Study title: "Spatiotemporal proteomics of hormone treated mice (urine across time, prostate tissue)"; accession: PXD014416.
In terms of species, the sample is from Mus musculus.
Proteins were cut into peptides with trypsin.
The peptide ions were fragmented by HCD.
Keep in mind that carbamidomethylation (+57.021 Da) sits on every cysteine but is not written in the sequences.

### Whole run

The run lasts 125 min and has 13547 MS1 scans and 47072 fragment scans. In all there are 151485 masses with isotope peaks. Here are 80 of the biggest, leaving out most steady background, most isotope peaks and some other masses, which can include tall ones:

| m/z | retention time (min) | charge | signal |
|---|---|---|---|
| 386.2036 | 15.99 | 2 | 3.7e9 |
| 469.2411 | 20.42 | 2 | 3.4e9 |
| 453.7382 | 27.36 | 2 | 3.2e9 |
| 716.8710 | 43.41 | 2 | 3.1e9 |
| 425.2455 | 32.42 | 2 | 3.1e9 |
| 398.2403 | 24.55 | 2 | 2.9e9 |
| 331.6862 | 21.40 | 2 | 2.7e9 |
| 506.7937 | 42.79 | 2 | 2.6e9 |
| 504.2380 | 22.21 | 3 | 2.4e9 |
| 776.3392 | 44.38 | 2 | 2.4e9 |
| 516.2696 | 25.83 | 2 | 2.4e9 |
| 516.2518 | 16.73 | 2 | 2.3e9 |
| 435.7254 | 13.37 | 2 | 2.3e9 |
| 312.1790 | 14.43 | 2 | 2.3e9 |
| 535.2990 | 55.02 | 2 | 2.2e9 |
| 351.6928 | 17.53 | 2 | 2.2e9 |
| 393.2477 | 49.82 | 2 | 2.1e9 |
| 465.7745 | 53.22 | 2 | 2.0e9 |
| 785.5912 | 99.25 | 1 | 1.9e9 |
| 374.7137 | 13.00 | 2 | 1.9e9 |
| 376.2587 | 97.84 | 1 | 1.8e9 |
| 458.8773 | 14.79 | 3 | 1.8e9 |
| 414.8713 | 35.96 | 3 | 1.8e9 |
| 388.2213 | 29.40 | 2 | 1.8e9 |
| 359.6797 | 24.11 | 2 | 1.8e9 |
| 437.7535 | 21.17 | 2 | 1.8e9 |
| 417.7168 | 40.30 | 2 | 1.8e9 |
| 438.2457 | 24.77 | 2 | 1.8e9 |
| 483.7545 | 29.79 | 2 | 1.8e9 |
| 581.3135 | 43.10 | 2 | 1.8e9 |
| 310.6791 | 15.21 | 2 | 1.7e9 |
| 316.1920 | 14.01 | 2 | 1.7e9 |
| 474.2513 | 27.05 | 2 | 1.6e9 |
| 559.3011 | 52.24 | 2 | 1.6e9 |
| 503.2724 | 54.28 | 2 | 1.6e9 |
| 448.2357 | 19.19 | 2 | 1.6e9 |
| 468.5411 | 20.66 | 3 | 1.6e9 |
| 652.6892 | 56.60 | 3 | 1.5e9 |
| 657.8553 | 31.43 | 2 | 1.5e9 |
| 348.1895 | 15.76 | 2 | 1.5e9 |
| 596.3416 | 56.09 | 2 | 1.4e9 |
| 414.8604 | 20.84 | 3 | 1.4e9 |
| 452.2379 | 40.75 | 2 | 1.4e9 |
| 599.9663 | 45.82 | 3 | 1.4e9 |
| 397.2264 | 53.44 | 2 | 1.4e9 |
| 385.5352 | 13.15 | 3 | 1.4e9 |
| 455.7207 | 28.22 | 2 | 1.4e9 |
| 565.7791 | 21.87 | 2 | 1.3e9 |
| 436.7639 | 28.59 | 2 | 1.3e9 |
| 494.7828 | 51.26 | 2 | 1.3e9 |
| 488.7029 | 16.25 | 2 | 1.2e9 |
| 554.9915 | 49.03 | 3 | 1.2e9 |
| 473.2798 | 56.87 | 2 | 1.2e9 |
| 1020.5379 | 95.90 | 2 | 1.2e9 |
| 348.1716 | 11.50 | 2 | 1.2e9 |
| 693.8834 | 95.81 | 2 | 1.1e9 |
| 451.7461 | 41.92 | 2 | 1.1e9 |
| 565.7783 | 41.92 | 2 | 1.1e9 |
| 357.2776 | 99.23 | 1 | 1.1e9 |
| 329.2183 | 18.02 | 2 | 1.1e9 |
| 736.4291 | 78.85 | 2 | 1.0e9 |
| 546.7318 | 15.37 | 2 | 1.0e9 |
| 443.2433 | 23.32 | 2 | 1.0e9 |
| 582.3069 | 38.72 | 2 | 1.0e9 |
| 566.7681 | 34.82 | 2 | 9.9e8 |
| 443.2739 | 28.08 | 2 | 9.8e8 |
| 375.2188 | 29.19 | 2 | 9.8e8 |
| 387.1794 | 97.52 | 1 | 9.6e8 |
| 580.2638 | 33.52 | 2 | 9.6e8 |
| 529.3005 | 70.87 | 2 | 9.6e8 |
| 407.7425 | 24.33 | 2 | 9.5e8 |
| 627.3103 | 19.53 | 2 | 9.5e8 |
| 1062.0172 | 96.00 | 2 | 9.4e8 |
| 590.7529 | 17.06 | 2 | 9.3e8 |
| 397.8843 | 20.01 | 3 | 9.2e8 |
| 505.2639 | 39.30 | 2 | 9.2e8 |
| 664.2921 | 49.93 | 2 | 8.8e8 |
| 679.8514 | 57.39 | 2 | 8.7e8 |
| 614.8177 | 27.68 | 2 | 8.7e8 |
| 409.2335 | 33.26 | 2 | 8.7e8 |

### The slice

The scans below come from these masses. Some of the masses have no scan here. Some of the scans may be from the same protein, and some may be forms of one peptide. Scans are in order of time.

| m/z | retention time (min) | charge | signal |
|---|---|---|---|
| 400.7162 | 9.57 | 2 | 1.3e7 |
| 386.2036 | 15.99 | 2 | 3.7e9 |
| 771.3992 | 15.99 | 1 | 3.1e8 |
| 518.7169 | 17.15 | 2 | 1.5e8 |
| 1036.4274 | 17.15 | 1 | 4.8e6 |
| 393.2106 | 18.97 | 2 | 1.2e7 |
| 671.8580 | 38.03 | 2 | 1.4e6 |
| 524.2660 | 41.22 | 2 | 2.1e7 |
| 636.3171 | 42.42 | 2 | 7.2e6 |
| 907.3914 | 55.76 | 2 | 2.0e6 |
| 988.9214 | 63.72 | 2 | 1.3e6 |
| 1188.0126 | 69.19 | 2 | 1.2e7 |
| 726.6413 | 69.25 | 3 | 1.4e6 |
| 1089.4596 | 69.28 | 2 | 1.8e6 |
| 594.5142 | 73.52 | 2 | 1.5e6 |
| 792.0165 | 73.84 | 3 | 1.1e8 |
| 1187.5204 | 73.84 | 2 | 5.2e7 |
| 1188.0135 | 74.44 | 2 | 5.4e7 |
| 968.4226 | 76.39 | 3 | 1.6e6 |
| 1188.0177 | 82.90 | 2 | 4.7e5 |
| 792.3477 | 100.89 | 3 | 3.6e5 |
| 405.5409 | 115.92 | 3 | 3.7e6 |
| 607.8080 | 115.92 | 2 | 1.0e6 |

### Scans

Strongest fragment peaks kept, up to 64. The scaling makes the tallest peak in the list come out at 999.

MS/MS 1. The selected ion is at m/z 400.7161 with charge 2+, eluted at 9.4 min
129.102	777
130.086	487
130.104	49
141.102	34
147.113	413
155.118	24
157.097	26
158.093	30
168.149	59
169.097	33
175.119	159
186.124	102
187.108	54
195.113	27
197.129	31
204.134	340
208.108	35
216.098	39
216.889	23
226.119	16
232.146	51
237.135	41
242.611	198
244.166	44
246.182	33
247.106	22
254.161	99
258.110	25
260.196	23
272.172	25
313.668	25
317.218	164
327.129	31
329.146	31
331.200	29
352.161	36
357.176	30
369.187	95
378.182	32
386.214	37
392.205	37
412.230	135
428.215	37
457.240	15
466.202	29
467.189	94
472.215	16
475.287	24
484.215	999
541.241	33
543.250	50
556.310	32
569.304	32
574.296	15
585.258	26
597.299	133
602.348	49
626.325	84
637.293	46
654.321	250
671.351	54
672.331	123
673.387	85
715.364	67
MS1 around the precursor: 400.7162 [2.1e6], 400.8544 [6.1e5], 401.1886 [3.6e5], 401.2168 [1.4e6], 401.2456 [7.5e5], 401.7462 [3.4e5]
Peak assignments:
ion	m/z
y1 +K	147.113
y2 +G	204.134
y3 +L	317.218
b2 +PR	254.161
b3 +D	369.187
b4 +D	484.215
b4^2+	242.611
b5 +L	597.299
b6 +G	654.321
y1-H2O	129.102
y1-NH3	130.086
y2-H2O	186.124
y2-NH3	187.108
b2-NH3	237.135
b3-NH3	352.161
b4-H2O	466.202
b4-NH3	467.189
b6-NH3	637.293
a5	569.304
a6	626.325
parent-NH3^2+	392.205
y1-H2O isotope	130.104
Assignment: PRDDLGK
Chance of being right: 98%
Alternatives: none in contention
Source protein: Mucin-2 (Fcgbpl1, E9PVG8)

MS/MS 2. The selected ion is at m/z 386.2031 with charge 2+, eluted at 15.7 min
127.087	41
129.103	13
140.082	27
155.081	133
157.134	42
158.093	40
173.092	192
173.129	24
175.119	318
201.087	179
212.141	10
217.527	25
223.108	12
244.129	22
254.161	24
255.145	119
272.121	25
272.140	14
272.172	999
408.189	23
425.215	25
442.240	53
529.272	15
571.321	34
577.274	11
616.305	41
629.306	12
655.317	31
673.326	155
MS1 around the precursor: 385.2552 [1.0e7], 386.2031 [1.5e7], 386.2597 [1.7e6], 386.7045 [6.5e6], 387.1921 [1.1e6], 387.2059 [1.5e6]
Peak assignments:
ion	m/z
y1 +R	175.119
y2 +P	272.172
y5 +AID	571.321
b2 +AE	201.087
b3 +A	272.121
y1-NH3	158.093
y2-H2O	254.161
y2-NH3	255.145
a2	173.092
a3	244.129
Assignment: AEAIDPR
Chance of being right: 85%
Alternatives: none in contention
Source protein: Mucin-2 (Fcgbpl1, E9PVG8)

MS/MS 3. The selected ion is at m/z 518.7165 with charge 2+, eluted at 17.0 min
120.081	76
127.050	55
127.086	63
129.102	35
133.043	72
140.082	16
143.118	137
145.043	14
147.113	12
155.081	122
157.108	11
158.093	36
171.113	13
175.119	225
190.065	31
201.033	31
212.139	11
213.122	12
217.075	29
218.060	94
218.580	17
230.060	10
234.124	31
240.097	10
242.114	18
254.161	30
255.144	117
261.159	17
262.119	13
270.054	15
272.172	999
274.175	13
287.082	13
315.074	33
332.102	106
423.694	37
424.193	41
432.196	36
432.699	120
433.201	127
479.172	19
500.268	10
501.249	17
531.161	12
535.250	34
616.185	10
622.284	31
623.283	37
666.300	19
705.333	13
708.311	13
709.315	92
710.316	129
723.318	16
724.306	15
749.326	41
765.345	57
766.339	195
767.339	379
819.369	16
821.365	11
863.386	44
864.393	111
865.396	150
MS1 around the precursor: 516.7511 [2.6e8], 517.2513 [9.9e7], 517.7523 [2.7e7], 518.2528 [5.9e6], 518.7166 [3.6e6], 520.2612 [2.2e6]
Peak assignments:
ion	m/z
y1 +R	175.119
y2 +P	272.172
y6	705.333
y7 +N	819.369
b2 +CG	218.060
b3 +N	332.102
b4 +F	479.172
y1-H2O	157.108
y1-NH3	158.093
y2-H2O	254.161
y2-NH3	255.144
b3-NH3	315.074
a1	133.043
a2	190.065
NF-CO internal	234.124
NF internal	262.119
immonium F	120.081
Assignment: CGNFNGDPR
Chance of being right: 98%
Alternatives: none in contention
Source protein: Mucin-2 (Fcgbpl1, E9PVG8)

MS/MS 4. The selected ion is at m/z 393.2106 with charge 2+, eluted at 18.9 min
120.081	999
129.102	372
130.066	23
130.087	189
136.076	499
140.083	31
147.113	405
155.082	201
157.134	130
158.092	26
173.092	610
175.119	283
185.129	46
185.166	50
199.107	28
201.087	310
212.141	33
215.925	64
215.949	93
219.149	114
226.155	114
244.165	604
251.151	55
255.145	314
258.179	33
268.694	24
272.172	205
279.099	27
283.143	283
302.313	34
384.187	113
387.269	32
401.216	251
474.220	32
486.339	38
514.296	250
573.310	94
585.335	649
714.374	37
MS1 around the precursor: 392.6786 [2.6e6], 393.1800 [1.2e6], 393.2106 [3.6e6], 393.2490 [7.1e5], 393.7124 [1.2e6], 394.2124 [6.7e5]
Peak assignments: no assignments
Assignment: none found

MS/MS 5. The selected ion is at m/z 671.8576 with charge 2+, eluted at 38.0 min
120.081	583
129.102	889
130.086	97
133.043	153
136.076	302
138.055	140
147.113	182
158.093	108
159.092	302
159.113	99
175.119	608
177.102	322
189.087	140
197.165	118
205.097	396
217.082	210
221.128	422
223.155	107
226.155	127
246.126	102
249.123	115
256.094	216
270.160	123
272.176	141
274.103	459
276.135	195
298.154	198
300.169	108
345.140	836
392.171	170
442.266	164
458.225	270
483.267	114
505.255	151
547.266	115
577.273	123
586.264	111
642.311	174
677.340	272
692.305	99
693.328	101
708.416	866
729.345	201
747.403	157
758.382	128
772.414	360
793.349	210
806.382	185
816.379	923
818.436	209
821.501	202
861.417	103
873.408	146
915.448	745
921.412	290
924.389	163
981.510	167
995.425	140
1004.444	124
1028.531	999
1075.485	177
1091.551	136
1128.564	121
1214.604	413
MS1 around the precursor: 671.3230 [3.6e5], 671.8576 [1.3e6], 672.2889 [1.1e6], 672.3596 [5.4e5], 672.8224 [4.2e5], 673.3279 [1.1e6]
Peak assignments:
ion	m/z
y1 +R	175.119
y3 +GC	392.171
y4 +L	505.255
y5 +H	642.311
y6 +S	729.345
y7 +S	816.379
y8 +V	915.448
y8^2+	458.225
y9 +L	1028.531
y10 +W	1214.604
y1-NH3	158.093
b2-NH3	298.154
immonium C(cam)	133.043
immonium W	159.092
Assignment: KWLVSSHLGCR
Chance of being right: 99%
Alternatives: none in contention
Source protein: Mucin-2 (Fcgbpl1, E9PVG8)
Likely interfering peptide: GFAM[+15.9949]DEGMSQVR (2+), giving b2 205.097, b3 276.135, y6 677.340, y7 806.382, y8 921.412

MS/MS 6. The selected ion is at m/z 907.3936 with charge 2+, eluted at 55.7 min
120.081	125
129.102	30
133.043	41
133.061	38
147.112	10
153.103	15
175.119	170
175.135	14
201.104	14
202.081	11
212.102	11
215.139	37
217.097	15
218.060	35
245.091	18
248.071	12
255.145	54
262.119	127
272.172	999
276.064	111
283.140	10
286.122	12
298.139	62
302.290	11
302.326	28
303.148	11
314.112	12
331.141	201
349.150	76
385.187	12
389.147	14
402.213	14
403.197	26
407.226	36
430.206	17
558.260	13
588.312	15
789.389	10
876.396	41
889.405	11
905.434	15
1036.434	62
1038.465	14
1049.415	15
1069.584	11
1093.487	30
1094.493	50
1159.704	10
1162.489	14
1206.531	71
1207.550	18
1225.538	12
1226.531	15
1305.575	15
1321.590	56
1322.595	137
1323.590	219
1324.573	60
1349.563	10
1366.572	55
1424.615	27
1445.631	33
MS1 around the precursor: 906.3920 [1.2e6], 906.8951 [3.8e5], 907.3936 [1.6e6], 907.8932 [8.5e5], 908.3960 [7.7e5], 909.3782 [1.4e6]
Peak assignments:
ion	m/z
y1 +R	175.119
y2 +P	272.172
y5 +NGD	558.260
y8 +GNF	876.396
y9 +C	1036.434
y11 +GL	1206.531
y12 +C	1366.572
b2 +FN	262.119
b3 +S	349.150
y2-NH3	255.145
b2-NH3	245.091
b3-H2O	331.141
b4-H2O	430.206
NS internal	202.081
CG internal	218.060
immonium F	120.081
immonium C(cam)	133.043
Assignment: FNSVCGLCGNFNGDPR
Chance of being right: 99%
Alternatives: none in contention
Source protein: Mucin-2 (Fcgbpl1, E9PVG8)

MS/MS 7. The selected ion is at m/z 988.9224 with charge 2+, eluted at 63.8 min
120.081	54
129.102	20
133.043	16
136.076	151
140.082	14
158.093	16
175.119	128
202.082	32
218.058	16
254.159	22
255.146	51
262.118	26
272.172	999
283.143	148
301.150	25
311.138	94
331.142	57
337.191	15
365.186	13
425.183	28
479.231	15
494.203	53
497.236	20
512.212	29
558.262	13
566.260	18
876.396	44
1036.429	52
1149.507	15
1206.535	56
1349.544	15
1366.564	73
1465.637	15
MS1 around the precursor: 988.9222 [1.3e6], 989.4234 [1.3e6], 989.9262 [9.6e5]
Compared with scan 6, this peptide measures about 163.06 Da heavier. Recurring here: that scan's y1, y2, y5, y8, y9, y11 and y12. Shifted by that mass: scan 6's b2 to 425.183 (b3 here), b3 to 512.212 (b4 here).
Peak assignments:
ion	m/z
y1 +R	175.119
y2 +P	272.172
y5 +NGD	558.262
y8 +GNF	876.396
y9 +C	1036.429
y10 +L	1149.507
y11 +G	1206.535
y12 +C	1366.564
y13 +V	1465.637
b2 +YF	311.138
b3 +N	425.183
b4 +S	512.212
y1-NH3	158.093
y2-H2O	254.159
y2-NH3	255.146
y10-H2O^2+	566.260
y12-NH3	1349.544
b4-H2O	494.203
a2	283.143
NS internal	202.082
CG internal	218.058
FN internal	262.118
NSV internal	301.150
CGL internal	331.142
immonium F	120.081
immonium C(cam)	133.043
immonium Y	136.076
Assignment: YFNSVCGLCGNFNGDPR
Chance of being right: 99%
Alternatives: none in contention
Source protein: Mucin-2 (Fcgbpl1, E9PVG8)

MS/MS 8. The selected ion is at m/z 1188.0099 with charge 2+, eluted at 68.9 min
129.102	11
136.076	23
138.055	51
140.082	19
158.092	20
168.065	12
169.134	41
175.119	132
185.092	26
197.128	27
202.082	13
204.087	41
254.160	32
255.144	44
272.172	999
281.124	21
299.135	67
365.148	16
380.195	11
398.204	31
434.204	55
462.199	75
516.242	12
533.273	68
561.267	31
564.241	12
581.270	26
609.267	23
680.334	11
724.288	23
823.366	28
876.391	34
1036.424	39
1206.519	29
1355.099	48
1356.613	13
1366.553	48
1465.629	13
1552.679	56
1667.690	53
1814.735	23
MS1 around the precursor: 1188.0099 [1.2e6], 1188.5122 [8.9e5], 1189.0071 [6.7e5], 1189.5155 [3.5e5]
Compared with scan 7, this peptide measures about 398.17 Da heavier. Recurring here: scan 7's y1, y2, y8, y9, y11, y12 and y13. Shifted by that mass: that scan's b3 to 823.366 (b7 here).
Peak assignments:
ion	m/z
y1 +R	175.119
y2 +P	272.172
y8	876.391
y9 +C	1036.424
y11 +GL	1206.519
y12 +C	1366.553
y13 +V	1465.629
y14 +S	1552.679
y15 +N[+0.9840]	1667.690
b2 +VP	197.128
b4 +SN	398.204
b5 +Y	561.267
b7 +FN[+0.9840]	823.366
y1-NH3	158.092
y2-H2O	254.160
y2-NH3	255.144
b4-H2O	380.195
a2	169.134
a5	533.273
PS internal	185.092
SN internal	202.082
PSN-H2O internal	281.124
PSN internal	299.135
SNY internal	365.148
PSNY internal	462.199
PSNYF internal	609.267
PSNYFN[+0.9840] internal	724.288
immonium Y	136.076
Assignment: VPSNYFN[+0.9840]SVCGLCGNFNGDPR
Chance of being right: 99%
Alternatives: none in contention
Source protein: Mucin-2 (Fcgbpl1, E9PVG8)

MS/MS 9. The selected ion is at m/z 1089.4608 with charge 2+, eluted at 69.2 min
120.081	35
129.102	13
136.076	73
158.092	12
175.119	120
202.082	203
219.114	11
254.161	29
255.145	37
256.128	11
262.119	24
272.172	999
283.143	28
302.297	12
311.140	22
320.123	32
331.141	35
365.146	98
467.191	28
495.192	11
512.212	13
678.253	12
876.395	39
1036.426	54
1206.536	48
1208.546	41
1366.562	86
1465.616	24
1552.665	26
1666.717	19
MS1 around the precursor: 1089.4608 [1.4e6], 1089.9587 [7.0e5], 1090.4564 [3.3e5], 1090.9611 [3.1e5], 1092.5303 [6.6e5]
Compared with scan 7, the neutral mass is about 201.08 Da heavier. Shared peaks include scan 7's y1, y2, y8, y9, y11 and y12. Moved by the same mass: scan 7's b2 to 512.212 (b4 here), y13 to 1666.717 (y15 here).
Peak assignments:
ion	m/z
y1 +R	175.119
y2 +P	272.172
y8	876.395
y9 +C	1036.426
y11 +GL	1206.536
y12 +C	1366.562
y14 +SV	1552.665
y15 +N	1666.717
b2 +SN	202.082
b3 +Y	365.146
b4 +F	512.212
y1-NH3	158.092
y2-H2O	254.161
y2-NH3	255.145
b4-NH3	495.192
FN internal	262.119
YF-CO internal	283.143
YF internal	311.140
CGL internal	331.141
immonium F	120.081
immonium Y	136.076
Assignment: SNYFNSVCGLCGNFNGDPR
Chance of being right: 99%
Alternatives: none in contention
Source protein: Mucin-2 (Fcgbpl1, E9PVG8)

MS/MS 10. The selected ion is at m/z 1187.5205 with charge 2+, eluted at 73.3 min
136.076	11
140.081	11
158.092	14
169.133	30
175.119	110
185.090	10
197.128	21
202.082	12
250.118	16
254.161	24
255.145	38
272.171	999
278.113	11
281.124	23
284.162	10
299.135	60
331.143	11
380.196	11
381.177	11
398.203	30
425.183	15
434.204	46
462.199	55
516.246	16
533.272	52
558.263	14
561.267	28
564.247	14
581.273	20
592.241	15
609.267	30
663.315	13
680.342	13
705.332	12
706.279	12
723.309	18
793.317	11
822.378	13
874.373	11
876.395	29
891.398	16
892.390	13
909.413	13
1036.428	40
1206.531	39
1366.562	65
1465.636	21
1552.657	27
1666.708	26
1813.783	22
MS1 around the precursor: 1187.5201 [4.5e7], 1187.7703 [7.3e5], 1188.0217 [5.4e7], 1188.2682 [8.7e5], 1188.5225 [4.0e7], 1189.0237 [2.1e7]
Against scan 8, this peptide measures about 0.98 Da lighter. The peaks in common include scan 8's y1, y2, y8, y9, y11, y12, y13 and y14. Shifted by that mass: that scan's b7 to 822.378, y15 to 1666.708.
Peak assignments:
ion	m/z
y1 +R	175.119
y2 +P	272.171
y5 +NGD	558.263
y6 +F	705.332
y8 +GN	876.395
y9 +C	1036.428
y11 +GL	1206.531
y12 +C	1366.562
y13 +V	1465.636
y14 +S	1552.657
y15 +N	1666.708
y16 +F	1813.783
b2 +VP	197.128
b3 +S	284.162
b4 +N	398.203
b5 +Y	561.267
b7 +FN	822.378
b8 +S	909.413
y1-NH3	158.092
y2-H2O	254.161
y2-NH3	255.145
b4-H2O	380.196
b4-NH3	381.177
b8-H2O	891.398
b8-NH3	892.390
a2	169.133
a5	533.272
PS internal	185.090
SN internal	202.082
NY-CO internal	250.118
NY internal	278.113
PSN-H2O internal	281.124
PSN internal	299.135
CGL internal	331.143
NYF internal	425.183
PSNY internal	462.199
PSNYF internal	609.267
PSNYFN internal	723.309
immonium Y	136.076
Assignment: VPSNYFNSVCGLCGNFNGDPR
Chance of being right: 99%
Alternatives: none in contention
Source protein: Mucin-2 (Fcgbpl1, E9PVG8)

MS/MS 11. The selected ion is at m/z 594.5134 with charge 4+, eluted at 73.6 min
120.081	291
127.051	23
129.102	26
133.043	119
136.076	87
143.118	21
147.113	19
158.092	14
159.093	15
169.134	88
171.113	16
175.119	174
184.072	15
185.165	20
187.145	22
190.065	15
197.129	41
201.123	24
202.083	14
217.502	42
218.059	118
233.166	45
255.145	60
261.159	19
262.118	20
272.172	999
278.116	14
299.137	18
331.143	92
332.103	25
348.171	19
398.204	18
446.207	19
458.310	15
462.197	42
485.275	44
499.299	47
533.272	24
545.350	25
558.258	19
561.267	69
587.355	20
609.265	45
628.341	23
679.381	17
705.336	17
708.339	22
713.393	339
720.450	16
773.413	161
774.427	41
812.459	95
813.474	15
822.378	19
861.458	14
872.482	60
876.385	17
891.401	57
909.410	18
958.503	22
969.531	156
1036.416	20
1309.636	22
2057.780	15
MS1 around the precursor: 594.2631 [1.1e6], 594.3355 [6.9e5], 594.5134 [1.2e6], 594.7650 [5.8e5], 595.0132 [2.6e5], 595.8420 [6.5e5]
Peak assignments:
ion	m/z
y1 +R	175.119
y2 +P	272.172
y5 +NGD	558.258
y6 +F	705.336
y8 +GN	876.385
y9 +C	1036.416
b2 +VP	197.129
b4 +SN	398.204
b5 +Y	561.267
b6 +F	708.339
b7 +N	822.378
b8 +S	909.410
y1-NH3	158.092
y2-NH3	255.145
b8-H2O	891.401
a2	169.134
a5	533.272
GL-CO internal	143.118
GL internal	171.113
SN-H2O internal	184.072
CG-CO internal	190.065
SN internal	202.083
CG internal	218.059
FN internal	262.118
NY internal	278.116
PSN internal	299.137
CGL internal	331.143
CGN internal	332.103
PSNY internal	462.197
PSNYF internal	609.265
immonium F	120.081
immonium C(cam)	133.043
immonium Y	136.076
Assignment: VPSNYFNSVCGLCGNFNGDPR selected as M+1
Chance of being right: 99%
Alternatives: none in contention
Source protein: Mucin-2 (Fcgbpl1, E9PVG8)

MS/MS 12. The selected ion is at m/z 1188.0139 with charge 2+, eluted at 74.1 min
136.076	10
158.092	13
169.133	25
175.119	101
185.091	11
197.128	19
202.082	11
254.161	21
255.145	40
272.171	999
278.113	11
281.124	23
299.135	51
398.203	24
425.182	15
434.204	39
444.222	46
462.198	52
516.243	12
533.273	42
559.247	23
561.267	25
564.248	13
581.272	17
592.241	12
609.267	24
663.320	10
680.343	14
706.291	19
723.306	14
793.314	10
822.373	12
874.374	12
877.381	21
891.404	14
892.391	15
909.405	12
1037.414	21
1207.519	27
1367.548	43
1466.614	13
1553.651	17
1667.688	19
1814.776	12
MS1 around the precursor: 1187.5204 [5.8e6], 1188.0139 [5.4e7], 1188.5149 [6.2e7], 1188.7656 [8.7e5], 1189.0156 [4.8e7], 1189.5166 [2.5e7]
Same precursor as scan 8, but 5 min later. A modification may sit on another residue here, which would move the fragments between the two sites. The peaks in common include that scan's b2, b4, b5, y1, y2 and y15.
Peak assignments:
ion	m/z
y1 +R	175.119
y2 +P	272.171
y4 +GD	444.222
y5 +N[+0.9840]	559.247
y8 +GNF	877.381
y9 +C	1037.414
y11 +GL	1207.519
y12 +C	1367.548
y13 +V	1466.614
y14 +S	1553.651
y15 +N	1667.688
y16 +F	1814.776
b2 +VP	197.128
b4 +SN	398.203
b5 +Y	561.267
b7 +FN	822.373
b8 +S	909.405
y1-NH3	158.092
y2-H2O	254.161
y2-NH3	255.145
b8-H2O	891.404
b8-NH3	892.391
a2	169.133
a5	533.273
PS internal	185.091
SN internal	202.082
NY internal	278.113
PSN-H2O internal	281.124
PSN internal	299.135
NYF internal	425.182
PSNY internal	462.198
PSNYF internal	609.267
PSNYFN internal	723.306
immonium Y	136.076
Assignment: VPSNYFNSVCGLCGNFN[+0.9840]GDPR
Chance of being right: 98%
Alternatives: none in contention
Source protein: Mucin-2 (Fcgbpl1, E9PVG8)

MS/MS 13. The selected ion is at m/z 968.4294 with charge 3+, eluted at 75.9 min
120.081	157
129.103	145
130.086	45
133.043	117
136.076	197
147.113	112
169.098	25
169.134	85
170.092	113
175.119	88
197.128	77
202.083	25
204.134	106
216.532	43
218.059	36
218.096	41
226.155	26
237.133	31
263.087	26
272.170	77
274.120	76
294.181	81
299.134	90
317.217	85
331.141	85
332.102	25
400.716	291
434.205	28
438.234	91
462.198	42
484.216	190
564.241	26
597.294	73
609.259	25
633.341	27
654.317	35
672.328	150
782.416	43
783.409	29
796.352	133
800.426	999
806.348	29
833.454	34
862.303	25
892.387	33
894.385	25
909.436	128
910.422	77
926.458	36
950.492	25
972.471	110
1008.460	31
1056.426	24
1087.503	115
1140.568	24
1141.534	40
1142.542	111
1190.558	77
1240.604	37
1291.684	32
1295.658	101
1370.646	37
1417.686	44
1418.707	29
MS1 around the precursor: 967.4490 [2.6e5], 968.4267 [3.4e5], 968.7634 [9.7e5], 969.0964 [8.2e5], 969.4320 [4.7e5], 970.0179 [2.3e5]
Compared with scan 12, the neutral mass is about 528.25 Da heavier. Shared peaks include that scan's b2. Moved by the same mass: scan 12's y2 to 800.426 (y7 here), y4 to 972.471 (y9 here), y5 to 1087.503 (y10 here).
Peak assignments:
ion	m/z
y1 +K	147.113
y2 +G	204.134
y3 +L	317.217
y7	800.426
y7^2+	400.716
y9 +GD	972.471
y10 +N[+0.9840]	1087.503
b2 +VP	197.128
y1-H2O	129.103
y1-NH3	130.086
y7-H2O	782.416
b8-NH3	892.387
a2	169.134
SN internal	202.083
CG internal	218.059
LC internal	274.120
PSN internal	299.134
CGL internal	331.141
CGN internal	332.102
PSNY internal	462.198
DPRD internal	484.216
PRDDLG internal	654.317
immonium F	120.081
immonium C(cam)	133.043
immonium Y	136.076
Assignment: VPSNYFNSVCGLCGNFN[+0.9840]GDPRDDLGK
Chance of being right: 90%
Alternatives: none in contention
Source protein: Mucin-2 (Fcgbpl1, E9PVG8)

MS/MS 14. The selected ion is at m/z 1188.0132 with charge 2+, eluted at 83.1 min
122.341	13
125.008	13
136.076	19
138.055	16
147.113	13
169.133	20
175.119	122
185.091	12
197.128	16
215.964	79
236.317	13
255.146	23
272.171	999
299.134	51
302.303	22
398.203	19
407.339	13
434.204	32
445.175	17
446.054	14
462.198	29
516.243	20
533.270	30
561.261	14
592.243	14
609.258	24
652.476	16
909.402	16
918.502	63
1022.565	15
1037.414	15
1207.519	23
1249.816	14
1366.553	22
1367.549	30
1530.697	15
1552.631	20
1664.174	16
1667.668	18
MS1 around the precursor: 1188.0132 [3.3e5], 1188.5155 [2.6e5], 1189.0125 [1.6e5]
Same precursor as scan 12, but 9 min later. The peaks in common include that scan's b5, b8, y1, y2, y9, y11, y12 and y15.
Peak assignments:
ion	m/z
y1 +R	175.119
y2 +P	272.171
y9	1037.414
y11 +GL	1207.519
y12 +C	1367.549
y15 +NSV	1667.668
b2 +VP	197.128
b4 +SN	398.203
b5 +Y	561.261
b8 +FNS	909.402
y2-NH3	255.146
a2	169.133
a5	533.270
PS internal	185.091
PSN internal	299.134
PSNY internal	462.198
immonium Y	136.076
Assignment: VPSNYFNSVCGLCGNFN[+0.9840]GDPR
Chance of being right: 80%
Alternatives: VPSNYFNSVCGLCGN[+0.9840]FNGDPR (15%)
The peaks do not settle the modification site.
Source protein: Mucin-2 (Fcgbpl1, E9PVG8)

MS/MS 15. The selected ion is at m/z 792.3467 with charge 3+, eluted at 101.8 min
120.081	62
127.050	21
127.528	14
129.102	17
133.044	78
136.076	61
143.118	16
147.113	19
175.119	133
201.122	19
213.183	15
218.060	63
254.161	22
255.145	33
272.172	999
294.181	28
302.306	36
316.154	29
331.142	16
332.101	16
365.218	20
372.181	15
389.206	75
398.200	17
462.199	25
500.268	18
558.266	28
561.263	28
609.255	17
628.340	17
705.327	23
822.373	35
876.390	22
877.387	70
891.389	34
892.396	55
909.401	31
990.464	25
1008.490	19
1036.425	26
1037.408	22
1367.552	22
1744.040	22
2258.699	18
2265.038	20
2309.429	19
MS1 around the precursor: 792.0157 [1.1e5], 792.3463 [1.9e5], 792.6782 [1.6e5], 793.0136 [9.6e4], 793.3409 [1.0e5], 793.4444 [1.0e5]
The same neutral mass as scan 12, in a different charge state, but 28 min later. A modification may sit on another residue here, which would move the fragments between the two sites. The peaks in common include that scan's b5, b7, b8, y1, y2, y8, y9 and y12.
Peak assignments:
ion	m/z
y1 +R	175.119
y2 +P	272.172
y5 +NGD	558.266
y6 +F	705.327
y8 +GN[+0.9840]	877.387
y9 +C	1037.408
y12 +CGL	1367.552
b4	398.200
b5 +Y	561.263
b7 +FN	822.373
b8 +S	909.401
b9 +V	1008.490
y2-H2O	254.161
y2-NH3	255.145
b8-H2O	891.389
b8-NH3	892.396
b9-H2O	990.464
CG internal	218.060
CGL internal	331.142
PSNY internal	462.199
immonium F	120.081
immonium C(cam)	133.044
immonium Y	136.076
Assignment: VPSNYFNSVCGLCGN[+0.9840]FNGDPR
Chance of being right: 85%
Alternatives: VPSNYFNSVCGLCGNFNGDPR selected as M+1 (10%)
A deamidated peptide is hard to tell from a heavier isotope of the unmodified one.
Source protein: Mucin-2 (Fcgbpl1, E9PVG8)

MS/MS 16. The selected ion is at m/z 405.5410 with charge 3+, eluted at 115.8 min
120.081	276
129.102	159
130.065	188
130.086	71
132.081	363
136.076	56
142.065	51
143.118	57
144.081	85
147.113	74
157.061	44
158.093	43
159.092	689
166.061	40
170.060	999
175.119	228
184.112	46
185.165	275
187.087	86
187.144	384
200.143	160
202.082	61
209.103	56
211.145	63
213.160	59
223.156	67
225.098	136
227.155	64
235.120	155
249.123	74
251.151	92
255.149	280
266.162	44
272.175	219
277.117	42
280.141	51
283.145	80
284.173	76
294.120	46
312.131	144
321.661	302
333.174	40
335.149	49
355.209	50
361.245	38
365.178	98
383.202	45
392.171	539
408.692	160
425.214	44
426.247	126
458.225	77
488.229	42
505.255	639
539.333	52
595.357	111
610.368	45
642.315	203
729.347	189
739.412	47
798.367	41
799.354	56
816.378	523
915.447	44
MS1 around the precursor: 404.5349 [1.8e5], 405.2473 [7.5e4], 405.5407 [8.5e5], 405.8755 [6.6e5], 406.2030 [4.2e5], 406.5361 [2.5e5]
Relative to scan 5, this peptide measures about 128.10 Da lighter. Shared peaks include that scan's y1, y3, y4, y5, y6, y7, y8 and y8^2+.
Peak assignments:
ion	m/z
y1 +R	175.119
y2 +C	335.149
y3 +G	392.171
y4 +L	505.255
y5 +H	642.315
y5^2+	321.661
y6 +S	729.347
y6^2+	365.178
y7 +S	816.378
y7^2+	408.692
y8 +V	915.447
y8^2+	458.225
y1-NH3	158.093
y4-NH3	488.229
y7-H2O	798.367
y7-NH3	799.354
a2	272.175
LV-CO internal	185.165
LV internal	213.160
HL-CO internal	223.156
SH internal	225.098
HL internal	251.151
SSH-H2O internal	294.120
SSH internal	312.131
SSHL internal	425.214
immonium W	159.092
Assignment: WLVSSHLGCR
Chance of being right: 99%
Alternatives: none in contention
Source protein: Mucin-2 (Fcgbpl1, E9PVG8)

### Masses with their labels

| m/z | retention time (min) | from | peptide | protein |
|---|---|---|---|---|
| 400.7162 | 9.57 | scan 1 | PRDDLGK | Fcgbpl1 |
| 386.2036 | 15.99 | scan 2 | AEAIDPR | Fcgbpl1 |
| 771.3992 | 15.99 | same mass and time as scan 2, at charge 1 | AEAIDPR | Fcgbpl1 |
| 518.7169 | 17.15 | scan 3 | CGNFNGDPR | Fcgbpl1 |
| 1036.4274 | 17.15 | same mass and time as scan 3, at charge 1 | CGNFNGDPR | Fcgbpl1 |
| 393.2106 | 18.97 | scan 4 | unassigned | - |
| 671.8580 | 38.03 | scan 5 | KWLVSSHLGCR | Fcgbpl1 |
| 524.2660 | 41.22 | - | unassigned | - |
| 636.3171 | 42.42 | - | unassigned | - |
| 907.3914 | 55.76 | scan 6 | FNSVCGLCGNFNGDPR | Fcgbpl1 |
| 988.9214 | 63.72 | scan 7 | YFNSVCGLCGNFNGDPR | Fcgbpl1 |
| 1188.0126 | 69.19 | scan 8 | VPSNYFN[+0.9840]SVCGLCGNFNGDPR | Fcgbpl1 |
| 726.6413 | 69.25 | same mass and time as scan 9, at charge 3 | SNYFNSVCGLCGNFNGDPR | Fcgbpl1 |
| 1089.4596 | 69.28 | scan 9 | SNYFNSVCGLCGNFNGDPR | Fcgbpl1 |
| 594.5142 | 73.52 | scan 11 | VPSNYFNSVCGLCGNFNGDPR selected as M+1 | Fcgbpl1 |
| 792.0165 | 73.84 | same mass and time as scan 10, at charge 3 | VPSNYFNSVCGLCGNFNGDPR | Fcgbpl1 |
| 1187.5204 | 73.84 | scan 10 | VPSNYFNSVCGLCGNFNGDPR | Fcgbpl1 |
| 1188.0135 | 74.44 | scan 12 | VPSNYFNSVCGLCGNFN[+0.9840]GDPR | Fcgbpl1 |
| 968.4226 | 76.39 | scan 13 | VPSNYFNSVCGLCGNFN[+0.9840]GDPRDDLGK | Fcgbpl1 |
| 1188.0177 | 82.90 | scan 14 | VPSNYFNSVCGLCGNFN[+0.9840]GDPR (site uncertain) | Fcgbpl1 |
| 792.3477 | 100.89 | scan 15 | VPSNYFNSVCGLCGN[+0.9840]FNGDPR | Fcgbpl1 |
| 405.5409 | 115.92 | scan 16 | WLVSSHLGCR | Fcgbpl1 |
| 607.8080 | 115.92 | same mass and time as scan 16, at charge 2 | WLVSSHLGCR | Fcgbpl1 |

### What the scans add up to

- Scans 1, 2, 3, 5, 6, 7, 8, 9, 10, 11, 12, 13, 14, 15 and 16: 10 peptides of Mucin-2 (Fcgbpl1, E9PVG8). These scans cover residues 575-600, 604-610 and 615-625 of its 2581 residues.